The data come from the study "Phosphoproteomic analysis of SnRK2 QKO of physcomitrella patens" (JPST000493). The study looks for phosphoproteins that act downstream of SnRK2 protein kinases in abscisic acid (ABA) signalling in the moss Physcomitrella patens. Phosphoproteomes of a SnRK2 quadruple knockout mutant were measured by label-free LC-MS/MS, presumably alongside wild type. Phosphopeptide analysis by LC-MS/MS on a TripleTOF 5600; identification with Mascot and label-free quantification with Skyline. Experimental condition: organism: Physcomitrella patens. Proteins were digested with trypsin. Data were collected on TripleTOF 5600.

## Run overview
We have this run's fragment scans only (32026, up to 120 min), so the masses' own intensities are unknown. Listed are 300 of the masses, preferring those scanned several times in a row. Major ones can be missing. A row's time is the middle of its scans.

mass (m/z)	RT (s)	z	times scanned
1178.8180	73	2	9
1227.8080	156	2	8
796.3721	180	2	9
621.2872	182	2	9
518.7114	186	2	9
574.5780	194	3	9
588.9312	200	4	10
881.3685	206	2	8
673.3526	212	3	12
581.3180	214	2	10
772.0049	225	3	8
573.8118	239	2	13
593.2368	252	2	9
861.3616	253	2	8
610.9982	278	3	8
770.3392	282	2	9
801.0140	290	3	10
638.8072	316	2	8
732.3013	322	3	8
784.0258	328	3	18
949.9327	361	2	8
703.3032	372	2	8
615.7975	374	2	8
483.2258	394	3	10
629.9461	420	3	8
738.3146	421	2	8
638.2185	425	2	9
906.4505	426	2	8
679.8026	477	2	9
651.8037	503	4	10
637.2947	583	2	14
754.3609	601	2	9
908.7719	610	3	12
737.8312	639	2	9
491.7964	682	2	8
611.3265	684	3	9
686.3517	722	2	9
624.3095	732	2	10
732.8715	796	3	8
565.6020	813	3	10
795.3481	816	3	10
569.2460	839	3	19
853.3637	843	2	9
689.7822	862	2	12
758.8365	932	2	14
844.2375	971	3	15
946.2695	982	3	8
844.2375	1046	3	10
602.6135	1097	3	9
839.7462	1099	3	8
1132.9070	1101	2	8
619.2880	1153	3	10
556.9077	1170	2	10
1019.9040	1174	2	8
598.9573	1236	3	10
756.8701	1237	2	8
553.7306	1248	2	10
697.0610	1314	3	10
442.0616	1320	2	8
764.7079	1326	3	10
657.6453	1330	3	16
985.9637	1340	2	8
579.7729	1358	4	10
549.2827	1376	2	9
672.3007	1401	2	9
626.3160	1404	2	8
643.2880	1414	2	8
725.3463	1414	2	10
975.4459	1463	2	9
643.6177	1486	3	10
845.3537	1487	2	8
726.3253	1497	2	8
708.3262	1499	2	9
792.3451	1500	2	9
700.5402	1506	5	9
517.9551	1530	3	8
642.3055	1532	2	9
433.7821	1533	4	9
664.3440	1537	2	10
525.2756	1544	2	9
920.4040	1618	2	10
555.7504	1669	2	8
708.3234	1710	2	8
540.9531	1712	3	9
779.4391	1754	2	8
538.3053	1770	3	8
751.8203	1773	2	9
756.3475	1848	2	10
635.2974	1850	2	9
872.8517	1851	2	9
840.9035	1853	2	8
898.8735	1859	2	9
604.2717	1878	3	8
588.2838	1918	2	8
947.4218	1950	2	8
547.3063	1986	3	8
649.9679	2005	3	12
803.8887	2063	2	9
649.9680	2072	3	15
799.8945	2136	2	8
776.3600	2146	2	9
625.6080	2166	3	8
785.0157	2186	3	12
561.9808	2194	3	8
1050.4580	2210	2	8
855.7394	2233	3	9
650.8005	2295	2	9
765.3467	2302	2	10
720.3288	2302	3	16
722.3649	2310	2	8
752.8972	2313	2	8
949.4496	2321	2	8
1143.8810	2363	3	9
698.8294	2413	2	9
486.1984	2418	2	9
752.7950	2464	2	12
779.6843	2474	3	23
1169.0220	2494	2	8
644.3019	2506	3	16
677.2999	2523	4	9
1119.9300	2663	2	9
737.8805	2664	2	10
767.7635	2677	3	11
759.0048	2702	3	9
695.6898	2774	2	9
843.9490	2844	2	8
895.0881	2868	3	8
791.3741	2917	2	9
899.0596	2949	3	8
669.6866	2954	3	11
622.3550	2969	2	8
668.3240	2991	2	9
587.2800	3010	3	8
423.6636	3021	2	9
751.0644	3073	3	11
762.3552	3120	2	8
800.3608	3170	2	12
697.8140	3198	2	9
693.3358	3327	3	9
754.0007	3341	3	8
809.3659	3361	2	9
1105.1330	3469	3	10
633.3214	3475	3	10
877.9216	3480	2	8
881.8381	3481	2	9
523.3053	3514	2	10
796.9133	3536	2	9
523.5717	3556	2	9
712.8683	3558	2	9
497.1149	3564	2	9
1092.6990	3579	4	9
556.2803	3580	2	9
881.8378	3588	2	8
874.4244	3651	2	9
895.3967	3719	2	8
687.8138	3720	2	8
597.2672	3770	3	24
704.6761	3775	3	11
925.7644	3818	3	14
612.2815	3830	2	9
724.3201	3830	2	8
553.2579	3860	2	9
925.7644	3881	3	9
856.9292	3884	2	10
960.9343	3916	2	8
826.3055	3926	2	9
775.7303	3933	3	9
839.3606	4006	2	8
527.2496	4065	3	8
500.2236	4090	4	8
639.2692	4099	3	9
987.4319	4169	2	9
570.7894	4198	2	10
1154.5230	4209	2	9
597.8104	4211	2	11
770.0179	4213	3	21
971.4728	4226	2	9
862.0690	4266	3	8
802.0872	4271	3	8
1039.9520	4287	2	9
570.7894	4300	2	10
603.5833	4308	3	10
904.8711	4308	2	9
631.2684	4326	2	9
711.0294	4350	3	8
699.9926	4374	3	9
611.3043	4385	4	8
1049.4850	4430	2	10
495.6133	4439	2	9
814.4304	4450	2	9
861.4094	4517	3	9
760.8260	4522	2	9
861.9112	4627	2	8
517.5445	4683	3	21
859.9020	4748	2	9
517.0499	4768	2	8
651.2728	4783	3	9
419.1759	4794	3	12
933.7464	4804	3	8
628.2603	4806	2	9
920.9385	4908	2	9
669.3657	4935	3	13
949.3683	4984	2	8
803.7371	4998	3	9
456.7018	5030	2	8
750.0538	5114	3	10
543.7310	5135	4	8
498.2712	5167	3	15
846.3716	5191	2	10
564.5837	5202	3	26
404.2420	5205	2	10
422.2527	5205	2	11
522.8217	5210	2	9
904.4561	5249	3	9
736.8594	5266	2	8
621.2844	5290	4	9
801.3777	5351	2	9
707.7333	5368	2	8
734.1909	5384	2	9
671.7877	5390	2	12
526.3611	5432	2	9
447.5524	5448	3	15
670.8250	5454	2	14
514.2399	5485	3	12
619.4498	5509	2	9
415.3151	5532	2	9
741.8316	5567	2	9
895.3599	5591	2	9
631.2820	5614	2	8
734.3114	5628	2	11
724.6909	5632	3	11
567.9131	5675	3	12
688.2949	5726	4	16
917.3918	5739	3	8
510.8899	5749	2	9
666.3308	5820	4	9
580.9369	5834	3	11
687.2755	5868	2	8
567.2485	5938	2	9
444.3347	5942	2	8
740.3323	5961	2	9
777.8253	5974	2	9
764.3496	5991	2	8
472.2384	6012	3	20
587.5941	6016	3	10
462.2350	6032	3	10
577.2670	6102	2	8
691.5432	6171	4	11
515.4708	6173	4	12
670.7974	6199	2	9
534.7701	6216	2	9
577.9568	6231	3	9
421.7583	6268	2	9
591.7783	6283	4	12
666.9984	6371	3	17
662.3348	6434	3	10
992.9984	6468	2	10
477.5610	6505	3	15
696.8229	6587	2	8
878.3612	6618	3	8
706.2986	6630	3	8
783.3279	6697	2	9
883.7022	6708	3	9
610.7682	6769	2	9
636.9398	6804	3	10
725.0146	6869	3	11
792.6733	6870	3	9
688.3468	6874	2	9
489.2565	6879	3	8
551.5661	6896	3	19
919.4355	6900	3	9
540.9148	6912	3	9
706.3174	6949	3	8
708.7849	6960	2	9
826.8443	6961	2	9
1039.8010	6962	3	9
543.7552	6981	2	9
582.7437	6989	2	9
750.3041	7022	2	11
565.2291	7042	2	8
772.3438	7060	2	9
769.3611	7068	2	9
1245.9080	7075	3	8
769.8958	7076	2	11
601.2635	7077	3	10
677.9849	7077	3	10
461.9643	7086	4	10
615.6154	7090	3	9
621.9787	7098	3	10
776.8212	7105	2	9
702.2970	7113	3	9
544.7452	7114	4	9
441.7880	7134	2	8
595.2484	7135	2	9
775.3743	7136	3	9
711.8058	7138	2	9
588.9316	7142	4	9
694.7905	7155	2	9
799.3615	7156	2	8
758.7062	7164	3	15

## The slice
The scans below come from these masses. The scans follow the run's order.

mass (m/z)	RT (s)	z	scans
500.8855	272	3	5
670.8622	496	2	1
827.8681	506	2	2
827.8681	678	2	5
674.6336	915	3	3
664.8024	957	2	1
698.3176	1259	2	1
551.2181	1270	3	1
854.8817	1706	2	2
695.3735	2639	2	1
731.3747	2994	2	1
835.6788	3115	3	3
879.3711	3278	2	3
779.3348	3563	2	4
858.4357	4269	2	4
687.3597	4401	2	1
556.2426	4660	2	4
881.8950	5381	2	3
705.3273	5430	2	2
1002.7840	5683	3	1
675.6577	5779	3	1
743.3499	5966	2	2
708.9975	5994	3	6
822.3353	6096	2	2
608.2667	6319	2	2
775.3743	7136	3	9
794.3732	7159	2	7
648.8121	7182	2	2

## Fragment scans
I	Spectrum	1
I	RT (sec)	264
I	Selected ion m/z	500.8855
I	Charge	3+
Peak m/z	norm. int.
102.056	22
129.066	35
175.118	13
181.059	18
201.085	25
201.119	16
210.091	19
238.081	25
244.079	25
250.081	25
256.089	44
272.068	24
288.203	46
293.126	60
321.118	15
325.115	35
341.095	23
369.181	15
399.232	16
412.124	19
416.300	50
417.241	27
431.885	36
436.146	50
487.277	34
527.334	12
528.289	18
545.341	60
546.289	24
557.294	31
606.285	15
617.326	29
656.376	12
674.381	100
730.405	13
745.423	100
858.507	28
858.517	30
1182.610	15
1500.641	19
Match: EC(cam)S(ph)ADLAEELRK (confidence 0.99)
Annotated peaks: 745.423 y6, 674.381 y5, 545.341 y4, 416.300 y3, 487.277 y8^2+, 557.294 y10-H3PO4^2+, 858.507 y7, 272.068 b2-H2O, 102.056 a1, 1500.641 precursor, 606.285 y10^2+, 656.376 y5-H2O, 527.334 y4-H2O

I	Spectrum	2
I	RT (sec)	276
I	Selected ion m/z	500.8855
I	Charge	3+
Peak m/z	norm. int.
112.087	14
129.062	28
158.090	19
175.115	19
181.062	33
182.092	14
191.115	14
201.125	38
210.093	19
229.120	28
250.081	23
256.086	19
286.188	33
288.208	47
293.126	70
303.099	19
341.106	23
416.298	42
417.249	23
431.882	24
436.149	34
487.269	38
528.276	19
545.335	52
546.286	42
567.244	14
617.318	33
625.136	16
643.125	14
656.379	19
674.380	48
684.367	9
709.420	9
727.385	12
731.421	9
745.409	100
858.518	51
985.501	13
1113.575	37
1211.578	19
The same precursor as scan 1 and at about the same time. Recurring here: that scan's y3, y4, y5, y6, y7 and y8^2+.
Match: EC(cam)S(ph)ADLAEELRK (confidence 0.99)
Annotated peaks: 745.409 y6, 545.335 y4, 858.518 y7, 674.380 y5, 416.298 y3, 201.125 int DL-CO, 487.269 y8^2+, 1113.575 y10-H3PO4, 286.188 y2-NH3, 229.120 int DL, 528.276 int EELR, 656.379 y5-H2O, 1211.578 y10, 625.136 b5-H2O, 112.087 immonium R-NH3

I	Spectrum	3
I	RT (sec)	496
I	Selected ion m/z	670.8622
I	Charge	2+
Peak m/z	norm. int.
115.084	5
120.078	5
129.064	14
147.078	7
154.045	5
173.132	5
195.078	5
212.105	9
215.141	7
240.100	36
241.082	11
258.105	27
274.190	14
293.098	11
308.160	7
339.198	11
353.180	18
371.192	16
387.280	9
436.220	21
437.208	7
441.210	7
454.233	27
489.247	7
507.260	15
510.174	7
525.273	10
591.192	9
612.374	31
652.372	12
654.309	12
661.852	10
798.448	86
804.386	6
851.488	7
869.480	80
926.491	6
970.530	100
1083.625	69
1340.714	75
Match: EQLTAEGPQLVR (confidence 0.99)
Annotated peaks: 970.530 y9, 798.448 y7, 869.480 y8, 1340.714 precursor, 1083.625 y10, 240.100 b2-H2O, 612.374 y5, 258.105 b2, 454.233 b4-H2O, 353.180 b3-H2O, 371.192 b3, 274.190 y2, 652.372 y6-NH3, 654.309 b6-H2O, 241.082 b2-NH3, 661.852 precursor-H2O^2+, 525.273 b5-H2O, 851.488 y8-H2O, 215.141 int LT

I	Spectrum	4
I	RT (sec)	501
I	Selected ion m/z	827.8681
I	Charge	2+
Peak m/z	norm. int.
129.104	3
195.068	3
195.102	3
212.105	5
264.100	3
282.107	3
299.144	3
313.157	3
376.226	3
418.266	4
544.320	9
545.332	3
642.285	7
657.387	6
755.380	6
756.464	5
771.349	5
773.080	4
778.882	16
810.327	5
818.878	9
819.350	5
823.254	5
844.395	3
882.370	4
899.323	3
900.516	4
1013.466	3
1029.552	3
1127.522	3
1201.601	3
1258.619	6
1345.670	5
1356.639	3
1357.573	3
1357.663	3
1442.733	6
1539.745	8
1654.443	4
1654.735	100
Match: NPSGGDEGSVLGS(ph)GTLK (confidence 0.95)
Annotated peaks: 1654.735 precursor, 778.882 precursor-H3PO4^2+, 544.320 y6-H3PO4, 818.878 precursor-H2O^2+, 642.285 y6, 657.387 y7-H3PO4, 755.380 y7, 1442.733 y16-H3PO4, 1258.619 y14-H3PO4, 819.350 precursor-NH3^2+, 212.105 b2, 1345.670 y15-H3PO4, 756.464 y8-H3PO4, 418.266 y4, 900.516 y10-H3PO4, 882.370 b10-H2O, 1029.552 y11-H3PO4, 1127.522 y11, 1201.601 y13-H3PO4, 1356.639 y14, 1013.466 b11, 282.107 b3-NH3, 129.104 y1-H2O

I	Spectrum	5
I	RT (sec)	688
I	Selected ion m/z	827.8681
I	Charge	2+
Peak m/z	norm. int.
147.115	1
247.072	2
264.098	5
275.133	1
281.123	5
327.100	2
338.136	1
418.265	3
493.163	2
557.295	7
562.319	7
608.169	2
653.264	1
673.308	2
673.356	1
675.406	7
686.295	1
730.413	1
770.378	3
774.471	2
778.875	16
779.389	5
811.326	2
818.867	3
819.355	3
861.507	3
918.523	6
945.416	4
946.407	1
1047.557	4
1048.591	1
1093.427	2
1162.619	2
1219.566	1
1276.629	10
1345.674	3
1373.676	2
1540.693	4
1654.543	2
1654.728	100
Match: NPS(ph)GGDEGSVLGSGTLK (confidence 0.99)
Annotated peaks: 1654.728 precursor, 778.875 precursor-H3PO4^2+, 1276.629 y14, 562.319 y6, 675.406 y7, 918.523 y10, 281.123 b3-H3PO4, 1047.557 y11, 1540.693 y16, 819.355 precursor-NH3^2+, 861.507 y9, 418.265 y4, 1345.674 y15-H3PO4, 818.867 precursor-H2O^2+, 774.471 y8, 608.169 b6, 1093.427 b11, 147.115 y1

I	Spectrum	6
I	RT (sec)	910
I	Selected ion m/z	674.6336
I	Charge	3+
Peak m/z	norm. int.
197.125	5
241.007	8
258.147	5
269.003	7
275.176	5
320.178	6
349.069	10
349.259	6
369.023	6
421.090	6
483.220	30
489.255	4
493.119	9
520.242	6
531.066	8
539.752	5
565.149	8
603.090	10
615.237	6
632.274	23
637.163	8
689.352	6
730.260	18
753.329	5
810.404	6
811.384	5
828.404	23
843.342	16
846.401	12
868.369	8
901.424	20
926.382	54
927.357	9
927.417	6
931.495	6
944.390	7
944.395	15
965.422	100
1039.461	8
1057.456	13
Match: RYS(ph)QDITLPDTM(ox)TEQK (confidence 0.80); else RY(ph)SQDITLPDTM(ox)TEQK (confidence 0.10)
Annotated peaks (first sequence): 965.422 y8, 926.382 b7-H2O, 483.220 y8^2+, 632.274 b5-H3PO4, 901.424 y8-CH4SO, 730.260 b5, 843.342 b6, 1057.456 b8, 846.401 b7-H3PO4, 927.357 b7-NH3, 1039.461 b8-H2O, 868.369 y7, 944.390 b7, 520.242 b8-H2O^2+, 615.237 b4, 689.352 y6-CH4SO, 539.752 y9^2+, 258.147 y2-NH3, 275.176 y2

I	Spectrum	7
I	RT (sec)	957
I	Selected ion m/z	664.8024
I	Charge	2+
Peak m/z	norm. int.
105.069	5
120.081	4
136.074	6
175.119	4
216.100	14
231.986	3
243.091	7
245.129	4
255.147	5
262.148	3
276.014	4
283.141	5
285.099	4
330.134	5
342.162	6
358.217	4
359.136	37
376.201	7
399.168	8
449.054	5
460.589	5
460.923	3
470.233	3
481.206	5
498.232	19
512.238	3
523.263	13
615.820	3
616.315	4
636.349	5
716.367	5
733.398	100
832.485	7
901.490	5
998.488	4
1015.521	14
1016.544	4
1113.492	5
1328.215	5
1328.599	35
Match: SQNS(ph)VPIFNSR (confidence 0.99)
Annotated peaks: 733.398 y6, 1328.599 precursor, 498.232 b5-H3PO4, 216.100 b2, 1015.521 y9-H3PO4, 523.263 y4, 399.168 b4-H3PO4, 376.201 y3, 716.367 y6-NH3, 901.490 y8-H3PO4, 1113.492 y9, 636.349 y5, 120.081 immonium F, 175.119 y1, 245.129 y2-NH3, 262.148 y2, 615.820 precursor-H3PO4^2+

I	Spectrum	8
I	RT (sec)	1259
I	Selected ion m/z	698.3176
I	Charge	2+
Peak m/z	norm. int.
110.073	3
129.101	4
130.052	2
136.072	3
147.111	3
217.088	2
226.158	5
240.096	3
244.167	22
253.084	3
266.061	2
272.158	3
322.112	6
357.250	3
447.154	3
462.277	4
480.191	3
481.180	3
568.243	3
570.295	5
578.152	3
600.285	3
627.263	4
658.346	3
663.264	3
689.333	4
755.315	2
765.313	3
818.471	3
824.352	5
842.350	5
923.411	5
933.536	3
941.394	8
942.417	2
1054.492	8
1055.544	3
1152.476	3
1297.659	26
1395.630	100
Match: TGS(ph)HDFQSVLPK (confidence 0.95); else T(ph)GSHDFQSVLPK (confidence 0.05)
Annotated peaks (first sequence): 1395.630 precursor, 244.167 y2, 941.394 b9-H3PO4, 1054.492 b10-H3PO4, 842.350 b8-H3PO4, 570.295 y10-H3PO4^2+, 129.101 y1-H2O, 627.263 b6-H3PO4, 110.073 immonium H, 147.111 y1, 1152.476 b10, 578.152 b5, 480.191 b5-H3PO4, 357.250 y3, 818.471 y7, 755.315 b7-H3PO4

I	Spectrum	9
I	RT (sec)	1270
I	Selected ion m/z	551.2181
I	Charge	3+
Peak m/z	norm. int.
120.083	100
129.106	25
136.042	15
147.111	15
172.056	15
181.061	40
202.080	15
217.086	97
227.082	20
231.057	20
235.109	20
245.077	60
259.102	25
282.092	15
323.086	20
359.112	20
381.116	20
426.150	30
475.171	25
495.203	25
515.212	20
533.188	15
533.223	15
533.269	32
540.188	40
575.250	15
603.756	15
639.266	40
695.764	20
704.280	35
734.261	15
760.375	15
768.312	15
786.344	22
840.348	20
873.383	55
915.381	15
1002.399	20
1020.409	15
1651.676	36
Match: DENSGFSFVNC(gsh)K (confidence 0.85)
Annotated peaks: 120.083 immonium F, 245.077 b2, 704.280 y10^2+, 259.102 int NSG, 1002.399 y6, 695.764 y10-NH3^2+, 147.111 y1, 603.756 y8^2+, 768.312 y4, 915.381 y5

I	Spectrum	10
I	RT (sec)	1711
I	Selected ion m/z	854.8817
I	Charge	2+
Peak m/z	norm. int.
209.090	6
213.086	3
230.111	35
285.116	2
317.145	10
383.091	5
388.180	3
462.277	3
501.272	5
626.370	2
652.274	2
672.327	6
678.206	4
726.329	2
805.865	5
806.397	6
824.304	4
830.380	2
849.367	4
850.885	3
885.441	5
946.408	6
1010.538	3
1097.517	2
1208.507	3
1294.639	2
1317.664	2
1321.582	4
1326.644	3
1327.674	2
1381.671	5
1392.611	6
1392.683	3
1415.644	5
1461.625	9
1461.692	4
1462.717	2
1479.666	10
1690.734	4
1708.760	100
Match: SQS(ph)PESKPTWLASPN (confidence 0.60); else S(ph)QSPESKPTWLASPN (confidence 0.25)
Annotated peaks (first sequence): 230.111 y2, 1479.666 b13, 317.145 y3, 1461.625 b13-H2O, 1392.611 b12, 1381.671 b13-H3PO4, 383.091 b3, 501.272 y5, 885.441 y8, 1321.582 b11, 678.206 b6-H2O, 824.304 b7, 1326.644 y12, 388.180 y4, 213.086 y2-NH3, 1208.507 b10, 652.274 b11-H2O^2+, 726.329 b7-H3PO4, 1294.639 b12-H3PO4, 285.116 b3-H3PO4

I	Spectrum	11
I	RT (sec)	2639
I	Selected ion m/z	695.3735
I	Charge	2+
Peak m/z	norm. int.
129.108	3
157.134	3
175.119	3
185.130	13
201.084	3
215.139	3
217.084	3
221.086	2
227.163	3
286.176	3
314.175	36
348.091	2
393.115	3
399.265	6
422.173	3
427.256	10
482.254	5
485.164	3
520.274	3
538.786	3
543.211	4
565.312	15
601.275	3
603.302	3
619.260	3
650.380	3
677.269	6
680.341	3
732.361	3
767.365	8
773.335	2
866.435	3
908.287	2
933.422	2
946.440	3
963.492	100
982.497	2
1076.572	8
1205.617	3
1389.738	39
Match: IAQ(deam)IPVSDGYLGR (confidence 0.99)
Annotated peaks: 963.492 y9, 1389.738 precursor, 314.175 b3, 565.312 y5, 185.130 b2, 427.256 b4, 767.365 y7, 1076.572 y10, 482.254 y9^2+, 1205.617 y11, 157.134 a2, 680.341 y6, 866.435 y8, 175.119 y1, 286.176 a3, 538.786 y10^2+, 603.302 y11^2+

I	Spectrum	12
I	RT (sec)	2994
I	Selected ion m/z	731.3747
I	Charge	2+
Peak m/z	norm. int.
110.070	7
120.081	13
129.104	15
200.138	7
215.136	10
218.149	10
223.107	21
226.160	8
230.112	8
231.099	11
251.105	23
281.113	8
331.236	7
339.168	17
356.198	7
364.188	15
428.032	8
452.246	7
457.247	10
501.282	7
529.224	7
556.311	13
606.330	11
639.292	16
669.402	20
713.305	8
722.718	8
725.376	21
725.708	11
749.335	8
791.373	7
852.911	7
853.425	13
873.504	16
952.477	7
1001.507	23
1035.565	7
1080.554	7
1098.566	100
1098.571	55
Match: SYLPPLTDDEIAK (confidence 0.99)
Annotated peaks: 1098.566 y10, 251.105 b2, 1001.507 y9, 223.107 a2, 129.104 y1-H2O, 364.188 b3, 606.330 y11^2+, 218.149 y2, 791.373 y7, 1080.554 y10-H2O, 200.138 y2-H2O, 331.236 y3

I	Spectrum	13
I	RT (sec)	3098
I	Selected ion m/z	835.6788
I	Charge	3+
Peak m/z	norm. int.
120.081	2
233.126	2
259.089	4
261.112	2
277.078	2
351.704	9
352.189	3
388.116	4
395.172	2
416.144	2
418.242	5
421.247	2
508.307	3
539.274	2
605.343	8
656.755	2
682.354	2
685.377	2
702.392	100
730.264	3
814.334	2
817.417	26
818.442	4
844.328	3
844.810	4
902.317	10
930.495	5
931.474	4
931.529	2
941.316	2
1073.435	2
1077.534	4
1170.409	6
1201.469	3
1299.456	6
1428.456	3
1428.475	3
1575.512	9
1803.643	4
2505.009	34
Match: LSS(ph)YHDEEEEEM(ox)IDPPSFVR (confidence 0.45); else LS(ph)SYHDEEEEEM(ox)IDPPSFVR (confidence 0.40); else LSSY(ph)HDEEEEEM(ox)IDPPSFVR (confidence 0.05)
Annotated peaks (first sequence): 702.392 y6, 2505.009 precursor, 817.417 y7, 902.317 b14^2+, 351.704 y6^2+, 1575.512 b12, 605.343 y5, 1299.456 b10, 1170.409 b9, 930.495 y8, 844.810 b13^2+, 1077.534 y9, 1803.643 b14, 1428.475 b11, 1201.469 b10-H3PO4, 120.081 immonium F, 539.274 y9^2+, 814.334 b7-H3PO4, 685.377 y6-NH3

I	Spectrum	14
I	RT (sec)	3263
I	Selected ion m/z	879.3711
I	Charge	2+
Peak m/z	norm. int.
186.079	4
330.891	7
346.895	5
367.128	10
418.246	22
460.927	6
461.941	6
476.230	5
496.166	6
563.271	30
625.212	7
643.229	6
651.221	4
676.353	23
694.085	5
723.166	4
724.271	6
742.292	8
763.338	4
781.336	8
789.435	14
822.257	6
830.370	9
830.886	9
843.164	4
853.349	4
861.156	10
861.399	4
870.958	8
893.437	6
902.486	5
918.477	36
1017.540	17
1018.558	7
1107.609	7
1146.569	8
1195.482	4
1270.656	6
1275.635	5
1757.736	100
Match: EAS(ph)DEEVELLSEEAK (confidence 0.99)
Annotated peaks: 1757.736 precursor, 918.477 y8, 563.271 y5, 676.353 y6, 1017.540 y9, 789.435 y7, 830.370 precursor-H3PO4^2+, 1146.569 y10, 742.292 b7-H3PO4, 822.257 b7-H2O, 643.229 b6-H3PO4, 1275.635 y11, 476.230 y4, 1195.482 b10

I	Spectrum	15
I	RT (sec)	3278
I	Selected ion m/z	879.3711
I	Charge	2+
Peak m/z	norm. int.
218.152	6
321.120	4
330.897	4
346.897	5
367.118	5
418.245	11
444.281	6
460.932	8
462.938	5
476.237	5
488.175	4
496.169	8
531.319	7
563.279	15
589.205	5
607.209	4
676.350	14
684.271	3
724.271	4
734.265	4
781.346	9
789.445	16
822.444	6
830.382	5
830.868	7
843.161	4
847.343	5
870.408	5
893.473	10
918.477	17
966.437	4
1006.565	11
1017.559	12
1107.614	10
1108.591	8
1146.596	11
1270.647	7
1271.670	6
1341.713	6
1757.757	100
Same precursor as scan 14 and at about the same time. The peaks in common include that scan's y4, y5, y6, y7, y8 and y9.
Match: EAS(ph)DEEVELLSEEAK (confidence 0.99)
Annotated peaks: 1757.757 precursor, 918.477 y8, 789.445 y7, 563.279 y5, 676.350 y6, 1017.559 y9, 1146.596 y10, 218.152 y2, 830.382 precursor-H3PO4^2+, 476.237 y4

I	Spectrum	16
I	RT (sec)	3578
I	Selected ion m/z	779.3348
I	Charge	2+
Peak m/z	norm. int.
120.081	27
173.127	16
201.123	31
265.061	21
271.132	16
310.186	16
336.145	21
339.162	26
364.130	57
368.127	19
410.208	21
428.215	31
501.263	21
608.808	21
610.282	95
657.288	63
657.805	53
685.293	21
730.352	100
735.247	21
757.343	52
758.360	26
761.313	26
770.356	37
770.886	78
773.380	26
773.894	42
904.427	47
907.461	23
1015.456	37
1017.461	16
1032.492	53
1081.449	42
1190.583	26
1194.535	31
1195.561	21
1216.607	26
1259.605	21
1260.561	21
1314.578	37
Match: SIS(ph)SAQFFGDQYK (confidence 0.70); else SISS(ph)AQFFGDQYK (confidence 0.20); else S(ph)ISSAQFFGDQYK (confidence 0.10)
Annotated peaks (first sequence): 730.352 precursor-H3PO4^2+, 610.282 y5, 1032.492 y8, 757.343 y6, 904.427 y7, 1015.456 y8-NH3, 201.123 b2, 428.215 b5-H3PO4, 120.081 immonium F, 368.127 b3, 173.127 a2

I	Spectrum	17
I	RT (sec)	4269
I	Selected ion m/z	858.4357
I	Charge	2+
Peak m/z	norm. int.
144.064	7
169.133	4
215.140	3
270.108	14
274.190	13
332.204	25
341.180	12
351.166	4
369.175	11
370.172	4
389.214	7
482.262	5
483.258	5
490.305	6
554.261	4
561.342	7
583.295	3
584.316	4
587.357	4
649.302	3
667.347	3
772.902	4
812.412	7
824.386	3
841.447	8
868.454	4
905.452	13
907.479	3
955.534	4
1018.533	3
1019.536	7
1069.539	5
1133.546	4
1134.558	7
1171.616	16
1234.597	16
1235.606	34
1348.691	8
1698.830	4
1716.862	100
Match: DGPVITDLGNM(ox)VVDVR (confidence 0.99)
Annotated peaks: 1234.597 y11, 270.108 b3, 905.452 y8, 274.190 y2, 341.180 a4, 369.175 b4, 841.447 y8-CH4SO, 389.214 y3, 482.262 b5, 1133.546 y10, 351.166 b4-H2O, 868.454 b9, 587.357 y5, 1018.533 y9

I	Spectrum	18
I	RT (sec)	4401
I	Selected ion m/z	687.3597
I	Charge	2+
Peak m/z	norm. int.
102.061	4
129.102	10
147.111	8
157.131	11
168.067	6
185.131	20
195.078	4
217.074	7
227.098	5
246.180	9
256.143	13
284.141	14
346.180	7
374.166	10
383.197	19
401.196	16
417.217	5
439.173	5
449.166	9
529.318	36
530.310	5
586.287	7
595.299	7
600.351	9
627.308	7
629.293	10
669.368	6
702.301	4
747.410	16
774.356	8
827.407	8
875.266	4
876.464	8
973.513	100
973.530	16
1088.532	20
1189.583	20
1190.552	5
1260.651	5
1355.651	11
Match: LATDPEFAPWVK (confidence 0.99)
Annotated peaks: 973.513 y8, 529.318 y4, 1088.532 y9, 185.131 b2, 1189.583 y10, 383.197 b4-H2O, 401.196 b4, 747.410 y6, 284.141 int PW, 256.143 int PW-CO, 157.131 a2, 129.102 y1-H2O, 246.180 y2, 600.351 y5, 147.111 y1, 827.407 b8-H2O, 774.356 b7, 876.464 y7, 586.287 y10-H2O^2+, 595.299 y10^2+, 627.308 b6, 1260.651 y11

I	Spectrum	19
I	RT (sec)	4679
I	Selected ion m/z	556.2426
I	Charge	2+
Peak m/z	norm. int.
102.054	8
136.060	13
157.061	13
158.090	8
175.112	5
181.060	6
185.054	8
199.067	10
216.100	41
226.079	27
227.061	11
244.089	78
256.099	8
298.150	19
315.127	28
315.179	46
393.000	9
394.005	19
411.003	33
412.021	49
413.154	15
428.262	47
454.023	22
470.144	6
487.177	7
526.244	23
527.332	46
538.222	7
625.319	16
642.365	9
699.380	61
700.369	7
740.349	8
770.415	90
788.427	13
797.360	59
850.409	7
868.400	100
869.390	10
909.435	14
Match: NEAGDVIGT(ph)R (confidence 0.99)
Annotated peaks: 868.400 y8, 770.415 y8-H3PO4, 244.089 b2, 699.380 y7-H3PO4, 797.360 y7, 428.262 y4-H3PO4, 315.179 y3-H3PO4, 527.332 y5-H3PO4, 216.100 a2, 315.127 b3, 226.079 b2-H2O, 526.244 y4, 625.319 y5, 413.154 y3, 642.365 y6-H3PO4, 102.054 immonium E, 158.090 y1-NH3, 740.349 y6, 487.177 b5, 470.144 b5-NH3

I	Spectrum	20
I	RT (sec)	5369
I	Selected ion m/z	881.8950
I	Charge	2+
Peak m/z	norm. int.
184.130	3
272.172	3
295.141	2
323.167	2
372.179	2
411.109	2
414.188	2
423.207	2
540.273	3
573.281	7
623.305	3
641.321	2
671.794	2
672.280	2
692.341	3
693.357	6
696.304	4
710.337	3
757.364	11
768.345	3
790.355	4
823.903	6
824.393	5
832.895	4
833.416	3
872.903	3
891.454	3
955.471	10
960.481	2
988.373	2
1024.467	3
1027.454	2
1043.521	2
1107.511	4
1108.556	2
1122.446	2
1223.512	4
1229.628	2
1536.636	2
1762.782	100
Match: AGVSGPATS(ph)PTPSPGM(ox)PR (confidence 0.90)
Annotated peaks: 1762.782 precursor, 757.364 y7, 955.471 y9, 573.281 y5, 696.304 y13^2+, 832.895 precursor-H3PO4^2+, 1223.512 y11, 272.172 y2, 540.273 b7, 768.345 y15^2+, 710.337 b9-H3PO4, 623.305 b8-H2O, 872.903 precursor-H2O^2+, 641.321 b8, 1122.446 y10

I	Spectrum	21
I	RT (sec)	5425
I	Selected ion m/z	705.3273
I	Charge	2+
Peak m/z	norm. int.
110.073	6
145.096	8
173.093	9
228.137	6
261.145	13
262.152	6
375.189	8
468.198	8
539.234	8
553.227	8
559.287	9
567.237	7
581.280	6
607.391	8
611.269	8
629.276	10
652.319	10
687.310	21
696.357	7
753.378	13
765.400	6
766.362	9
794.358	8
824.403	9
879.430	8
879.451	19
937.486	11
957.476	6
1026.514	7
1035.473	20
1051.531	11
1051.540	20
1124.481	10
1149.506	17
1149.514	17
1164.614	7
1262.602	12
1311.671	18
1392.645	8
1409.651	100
Match: TAIS(ph)GFGHALNIE (confidence 0.99)
Annotated peaks: 1409.651 precursor, 1035.473 b10, 1149.506 b11, 261.145 y2, 753.378 y7, 1262.602 b12, 1051.531 b11-H3PO4, 937.486 b10-H3PO4, 1124.481 y10, 559.287 b6-H3PO4, 824.403 b9-H3PO4, 173.093 b2, 375.189 y3, 145.096 a2, 696.357 y6, 1026.514 y10-H3PO4, 1164.614 b12-H3PO4, 957.476 y9, 110.073 immonium H

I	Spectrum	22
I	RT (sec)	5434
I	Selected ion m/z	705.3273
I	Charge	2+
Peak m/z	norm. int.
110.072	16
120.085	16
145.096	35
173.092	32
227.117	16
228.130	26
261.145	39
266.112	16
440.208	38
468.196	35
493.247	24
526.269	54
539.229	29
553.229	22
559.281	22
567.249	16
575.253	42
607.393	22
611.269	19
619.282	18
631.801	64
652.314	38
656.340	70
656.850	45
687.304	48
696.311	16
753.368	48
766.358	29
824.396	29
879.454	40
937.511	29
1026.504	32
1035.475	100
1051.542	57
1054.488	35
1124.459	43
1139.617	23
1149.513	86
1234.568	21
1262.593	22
The same precursor as scan 21 and at about the same time. Recurring here: that scan's b2, b10, b11, b12 and y2.
Match: TAIS(ph)GFGHALNIE (confidence 0.99)
Annotated peaks: 1035.475 b10, 1149.513 b11, 656.340 precursor-H3PO4^2+, 631.801 b12^2+, 1051.542 b11-H3PO4, 526.269 b11-H3PO4^2+, 753.368 b8-H3PO4, 575.253 b11^2+, 261.145 y2, 145.096 a2, 1026.504 y10-H3PO4, 173.092 b2, 824.396 b9-H3PO4, 559.281 b6-H3PO4, 1262.593 b12, 619.282 y11^2+, 110.072 immonium H

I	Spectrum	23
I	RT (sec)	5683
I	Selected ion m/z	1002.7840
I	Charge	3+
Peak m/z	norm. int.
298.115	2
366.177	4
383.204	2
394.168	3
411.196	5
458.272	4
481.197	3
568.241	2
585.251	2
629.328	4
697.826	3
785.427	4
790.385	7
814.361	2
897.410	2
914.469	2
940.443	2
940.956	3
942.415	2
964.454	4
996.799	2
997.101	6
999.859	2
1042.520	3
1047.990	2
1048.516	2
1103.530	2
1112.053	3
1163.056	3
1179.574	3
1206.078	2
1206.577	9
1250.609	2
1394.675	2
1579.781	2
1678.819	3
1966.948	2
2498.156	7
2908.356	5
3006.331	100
Match: GGS(ph)NLSSTQQSSNVGQGGTHQEGVGNPSVR (confidence 0.90)
Annotated peaks: 3006.331 precursor, 790.385 y16^2+, 2498.156 y25, 997.101 precursor-NH3^3+, 411.196 b5-H3PO4, 785.427 y8, 458.272 y4, 629.328 y6, 1678.819 y17, 1042.520 y10, 1179.574 y11, 1206.078 y24^2+, 298.115 b4-H3PO4, 914.469 y9, 1579.781 y16, 1966.948 y20, 942.415 b10-H3PO4, 1103.530 y22-NH3^2+, 1394.675 y14, 1047.990 y21^2+, 940.443 y19^2+, 814.361 b9-H3PO4

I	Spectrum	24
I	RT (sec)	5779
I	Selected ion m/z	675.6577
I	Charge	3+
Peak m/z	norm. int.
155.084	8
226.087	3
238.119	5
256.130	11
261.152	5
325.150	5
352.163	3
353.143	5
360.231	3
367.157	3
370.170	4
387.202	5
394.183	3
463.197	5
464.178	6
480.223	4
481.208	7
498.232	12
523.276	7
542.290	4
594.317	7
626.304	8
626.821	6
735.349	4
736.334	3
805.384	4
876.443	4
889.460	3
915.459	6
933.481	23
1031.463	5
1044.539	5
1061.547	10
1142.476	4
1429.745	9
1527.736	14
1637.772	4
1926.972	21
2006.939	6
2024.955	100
Match: PGTNQPGTLQGGGT(ph)RYVGGK (confidence 0.90)
Annotated peaks: 2024.955 precursor, 933.481 y10-H3PO4, 1527.736 y15, 498.232 b5, 256.130 b3, 1061.547 y11-H3PO4, 1429.745 y15-H3PO4, 155.084 b2, 481.208 b5-NH3, 915.459 y19-H3PO4^2+, 261.152 y3, 238.119 b3-H2O, 1031.463 y10, 353.143 b4-NH3, 735.349 b8-H2O, 1637.772 y16-H2O, 480.223 b5-H2O, 370.170 b4, 736.334 b8-NH3, 352.163 b4-H2O

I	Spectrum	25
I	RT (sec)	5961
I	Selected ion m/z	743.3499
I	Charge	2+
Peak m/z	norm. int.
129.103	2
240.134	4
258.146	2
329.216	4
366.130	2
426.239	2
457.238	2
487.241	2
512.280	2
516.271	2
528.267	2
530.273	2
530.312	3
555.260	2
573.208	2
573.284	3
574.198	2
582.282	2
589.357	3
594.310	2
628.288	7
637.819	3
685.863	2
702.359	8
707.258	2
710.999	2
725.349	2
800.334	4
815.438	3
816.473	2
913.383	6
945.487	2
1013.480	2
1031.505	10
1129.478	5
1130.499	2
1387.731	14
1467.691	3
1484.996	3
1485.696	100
Match: LSGVSELGDTGRS(ph)K (confidence 0.80); else LSGVSELGDT(ph)GRSK (confidence 0.20)
Annotated peaks (first sequence): 1485.696 precursor, 1031.505 y10-H3PO4, 702.359 y7-H3PO4, 628.288 y5, 1129.478 y10, 800.334 y7, 240.134 b3-H2O, 530.312 y5-H3PO4, 573.284 b6, 637.819 y13-H3PO4^2+, 815.438 y8-H3PO4, 129.103 y1-H2O, 426.239 b5-H2O, 594.310 y12-H3PO4^2+, 258.146 b3

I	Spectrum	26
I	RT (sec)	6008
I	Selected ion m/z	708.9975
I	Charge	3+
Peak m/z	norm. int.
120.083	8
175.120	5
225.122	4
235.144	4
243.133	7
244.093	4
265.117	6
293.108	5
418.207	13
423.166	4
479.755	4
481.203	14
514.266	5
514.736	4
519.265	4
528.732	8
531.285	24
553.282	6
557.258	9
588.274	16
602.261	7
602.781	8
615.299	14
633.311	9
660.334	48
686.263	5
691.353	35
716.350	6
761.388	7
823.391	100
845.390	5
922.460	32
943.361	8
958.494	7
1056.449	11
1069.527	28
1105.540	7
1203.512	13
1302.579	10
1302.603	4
Match: GAS(ph)PGHVQELFVYEINER (confidence 0.99)
Annotated peaks: 823.391 y6, 660.334 y5, 922.460 y7, 1069.527 y8, 531.285 y4, 418.207 y3, 1203.512 b11, 1056.449 b10, 1302.579 b12, 943.361 b9, 120.083 immonium F, 528.732 b10^2+, 1105.540 b11-H3PO4, 602.261 b11^2+, 761.388 y12-NH3^2+, 243.133 int EL, 553.282 b11-H3PO4^2+, 716.350 b8-H3PO4, 514.266 y4-NH3, 845.390 b9-H3PO4, 175.120 y1, 686.263 b7, 519.265 int PGHVQ, 225.122 int EL-H2O, 244.093 int NE

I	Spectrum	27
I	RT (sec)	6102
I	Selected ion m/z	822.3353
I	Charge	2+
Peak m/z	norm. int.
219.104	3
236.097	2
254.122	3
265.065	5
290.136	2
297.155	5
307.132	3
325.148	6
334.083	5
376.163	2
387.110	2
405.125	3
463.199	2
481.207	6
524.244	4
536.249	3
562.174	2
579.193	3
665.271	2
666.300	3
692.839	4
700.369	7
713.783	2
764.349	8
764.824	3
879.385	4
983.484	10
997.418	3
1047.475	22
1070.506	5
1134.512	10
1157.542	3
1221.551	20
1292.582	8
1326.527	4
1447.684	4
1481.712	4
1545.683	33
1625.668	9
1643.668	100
Match: S(ph)PSASSPADVEM(ox)VDR (confidence 0.95)
Annotated peaks: 1643.668 precursor, 1047.475 y9, 1221.551 y11, 983.484 y9-CH4SO, 1134.512 y10, 1292.582 y12, 764.349 y6, 325.148 b4-H3PO4, 334.083 b3-H2O, 1070.506 y10-CH4SO, 524.244 y9^2+, 879.385 y7, 536.249 y4, 1157.542 y11-CH4SO

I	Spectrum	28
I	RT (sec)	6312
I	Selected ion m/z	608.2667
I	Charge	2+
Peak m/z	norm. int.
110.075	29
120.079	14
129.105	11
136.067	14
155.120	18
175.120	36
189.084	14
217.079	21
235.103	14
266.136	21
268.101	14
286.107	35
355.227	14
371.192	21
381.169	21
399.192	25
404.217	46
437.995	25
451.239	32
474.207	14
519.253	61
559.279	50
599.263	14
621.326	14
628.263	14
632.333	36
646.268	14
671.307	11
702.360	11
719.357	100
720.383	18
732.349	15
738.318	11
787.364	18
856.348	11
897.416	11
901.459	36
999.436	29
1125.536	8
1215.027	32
Match: SES(ph)LSLDTQR (confidence 0.99)
Annotated peaks: 719.357 y6, 519.253 y4, 559.279 precursor-H3PO4^2+, 404.217 y3, 175.120 y1, 632.333 y5, 901.459 y8-H3PO4, 286.107 b3-H3PO4, 451.239 y8-H3PO4^2+, 999.436 y8, 399.192 b4-H3PO4, 217.079 b2, 189.084 a2, 599.263 precursor-H2O^2+

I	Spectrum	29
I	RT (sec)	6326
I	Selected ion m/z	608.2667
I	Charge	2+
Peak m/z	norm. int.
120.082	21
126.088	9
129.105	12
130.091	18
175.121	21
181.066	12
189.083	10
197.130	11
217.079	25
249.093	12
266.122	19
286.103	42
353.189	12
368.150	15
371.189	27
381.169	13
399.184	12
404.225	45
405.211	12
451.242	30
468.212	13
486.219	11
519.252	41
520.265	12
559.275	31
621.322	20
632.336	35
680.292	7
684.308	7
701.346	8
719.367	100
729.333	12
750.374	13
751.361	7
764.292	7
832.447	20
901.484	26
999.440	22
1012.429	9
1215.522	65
Same precursor as scan 28 and at about the same time. Recurring here: scan 28's b2, y1, y3, y4, y5, y6 and y8.
Match: SES(ph)LSLDTQR (confidence 0.99)
Annotated peaks: 719.367 y6, 1215.522 precursor, 404.225 y3, 286.103 b3-H3PO4, 519.252 y4, 632.336 y5, 559.275 precursor-H3PO4^2+, 451.242 y8-H3PO4^2+, 901.484 y8-H3PO4, 217.079 b2, 999.440 y8, 175.121 y1, 832.447 y7, 399.184 b4-H3PO4, 486.219 b5-H3PO4, 189.083 a2, 701.346 y6-H2O

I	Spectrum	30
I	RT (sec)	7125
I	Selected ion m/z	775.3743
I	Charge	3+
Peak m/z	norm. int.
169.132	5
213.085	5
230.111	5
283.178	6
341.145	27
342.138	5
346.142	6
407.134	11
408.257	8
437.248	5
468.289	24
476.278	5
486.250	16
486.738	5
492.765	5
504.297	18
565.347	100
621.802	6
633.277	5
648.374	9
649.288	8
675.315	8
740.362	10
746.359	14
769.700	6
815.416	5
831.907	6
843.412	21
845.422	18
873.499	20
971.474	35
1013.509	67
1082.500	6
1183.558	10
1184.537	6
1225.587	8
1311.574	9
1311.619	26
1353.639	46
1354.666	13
Match: AVPVHPEDPAPDQPQT(ph)PPPVR (confidence 0.90)
Annotated peaks: 565.347 y5, 1013.509 b10, 1353.639 b13, 971.474 y8, 341.145 int PDQ, 1311.619 y11, 468.289 y4, 873.499 y8-H3PO4, 845.422 b8, 504.297 b5, 746.359 y6, 407.134 int PQT(ph), 740.362 y13^2+, 648.374 y6-H3PO4, 675.315 int PVHPED, 1225.587 b12, 283.178 y5^2+, 769.700 precursor-NH3^3+, 1082.500 y9-NH3, 437.248 y8-H3PO4^2+

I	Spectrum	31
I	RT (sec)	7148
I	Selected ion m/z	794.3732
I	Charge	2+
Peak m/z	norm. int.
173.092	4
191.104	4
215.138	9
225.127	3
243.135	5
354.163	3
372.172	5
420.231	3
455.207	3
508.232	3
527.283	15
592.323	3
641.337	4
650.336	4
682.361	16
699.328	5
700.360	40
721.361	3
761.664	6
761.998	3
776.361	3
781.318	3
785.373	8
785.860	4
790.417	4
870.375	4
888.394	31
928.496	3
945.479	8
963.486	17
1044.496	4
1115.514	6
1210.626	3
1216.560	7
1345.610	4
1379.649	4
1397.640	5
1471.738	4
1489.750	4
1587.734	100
Match: none found

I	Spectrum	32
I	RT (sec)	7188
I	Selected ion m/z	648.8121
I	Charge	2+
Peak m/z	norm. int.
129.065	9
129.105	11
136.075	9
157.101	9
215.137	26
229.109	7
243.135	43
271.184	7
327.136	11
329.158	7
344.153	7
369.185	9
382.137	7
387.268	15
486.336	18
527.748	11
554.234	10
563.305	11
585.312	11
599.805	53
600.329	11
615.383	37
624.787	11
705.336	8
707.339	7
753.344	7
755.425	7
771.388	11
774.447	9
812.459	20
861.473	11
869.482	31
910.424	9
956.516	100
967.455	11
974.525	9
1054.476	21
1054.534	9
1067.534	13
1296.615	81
Match: LESGGS(ph)AEVVLR (confidence 0.99)
Annotated peaks: 956.516 y10-H3PO4, 1296.615 precursor, 243.135 b2, 615.383 y5, 869.482 y9-H3PO4, 215.137 a2, 1054.476 y10, 812.459 y8-H3PO4, 486.336 y4, 387.268 y3, 527.748 y10^2+, 967.455 y9, 910.424 y8, 755.425 y7-H3PO4

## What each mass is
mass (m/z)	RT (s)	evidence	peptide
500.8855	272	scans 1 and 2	EC(cam)S(ph)ADLAEELRK
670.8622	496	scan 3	EQLTAEGPQLVR
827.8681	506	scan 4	NPSGGDEGSVLGS(ph)GTLK
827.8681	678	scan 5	NPS(ph)GGDEGSVLGSGTLK
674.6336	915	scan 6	RYS(ph)QDITLPDTM(ox)TEQK (site uncertain)
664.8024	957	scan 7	SQNS(ph)VPIFNSR
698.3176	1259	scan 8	TGS(ph)HDFQSVLPK (site uncertain)
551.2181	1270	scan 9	DENSGFSFVNC(gsh)K
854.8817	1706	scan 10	SQS(ph)PESKPTWLASPN (site uncertain)
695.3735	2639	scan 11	IAQ(deam)IPVSDGYLGR
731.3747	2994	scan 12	SYLPPLTDDEIAK
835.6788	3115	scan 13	LSS(ph)YHDEEEEEM(ox)IDPPSFVR (site uncertain)
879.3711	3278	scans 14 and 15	EAS(ph)DEEVELLSEEAK
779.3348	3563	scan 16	SIS(ph)SAQFFGDQYK (site uncertain)
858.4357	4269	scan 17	DGPVITDLGNM(ox)VVDVR
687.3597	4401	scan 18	LATDPEFAPWVK
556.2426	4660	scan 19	NEAGDVIGT(ph)R
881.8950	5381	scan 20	AGVSGPATS(ph)PTPSPGM(ox)PR
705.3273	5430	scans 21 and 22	TAIS(ph)GFGHALNIE
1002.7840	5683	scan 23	GGS(ph)NLSSTQQSSNVGQGGTHQEGVGNPSVR
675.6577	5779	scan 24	PGTNQPGTLQGGGT(ph)RYVGGK
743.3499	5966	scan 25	LSGVSELGDTGRS(ph)K (site uncertain)
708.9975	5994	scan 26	GAS(ph)PGHVQELFVYEINER
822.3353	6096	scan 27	S(ph)PSASSPADVEM(ox)VDR
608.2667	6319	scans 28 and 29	SES(ph)LSLDTQR
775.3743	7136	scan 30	AVPVHPEDPAPDQPQT(ph)PPPVR
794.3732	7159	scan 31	unknown
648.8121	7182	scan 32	LESGGS(ph)AEVVLR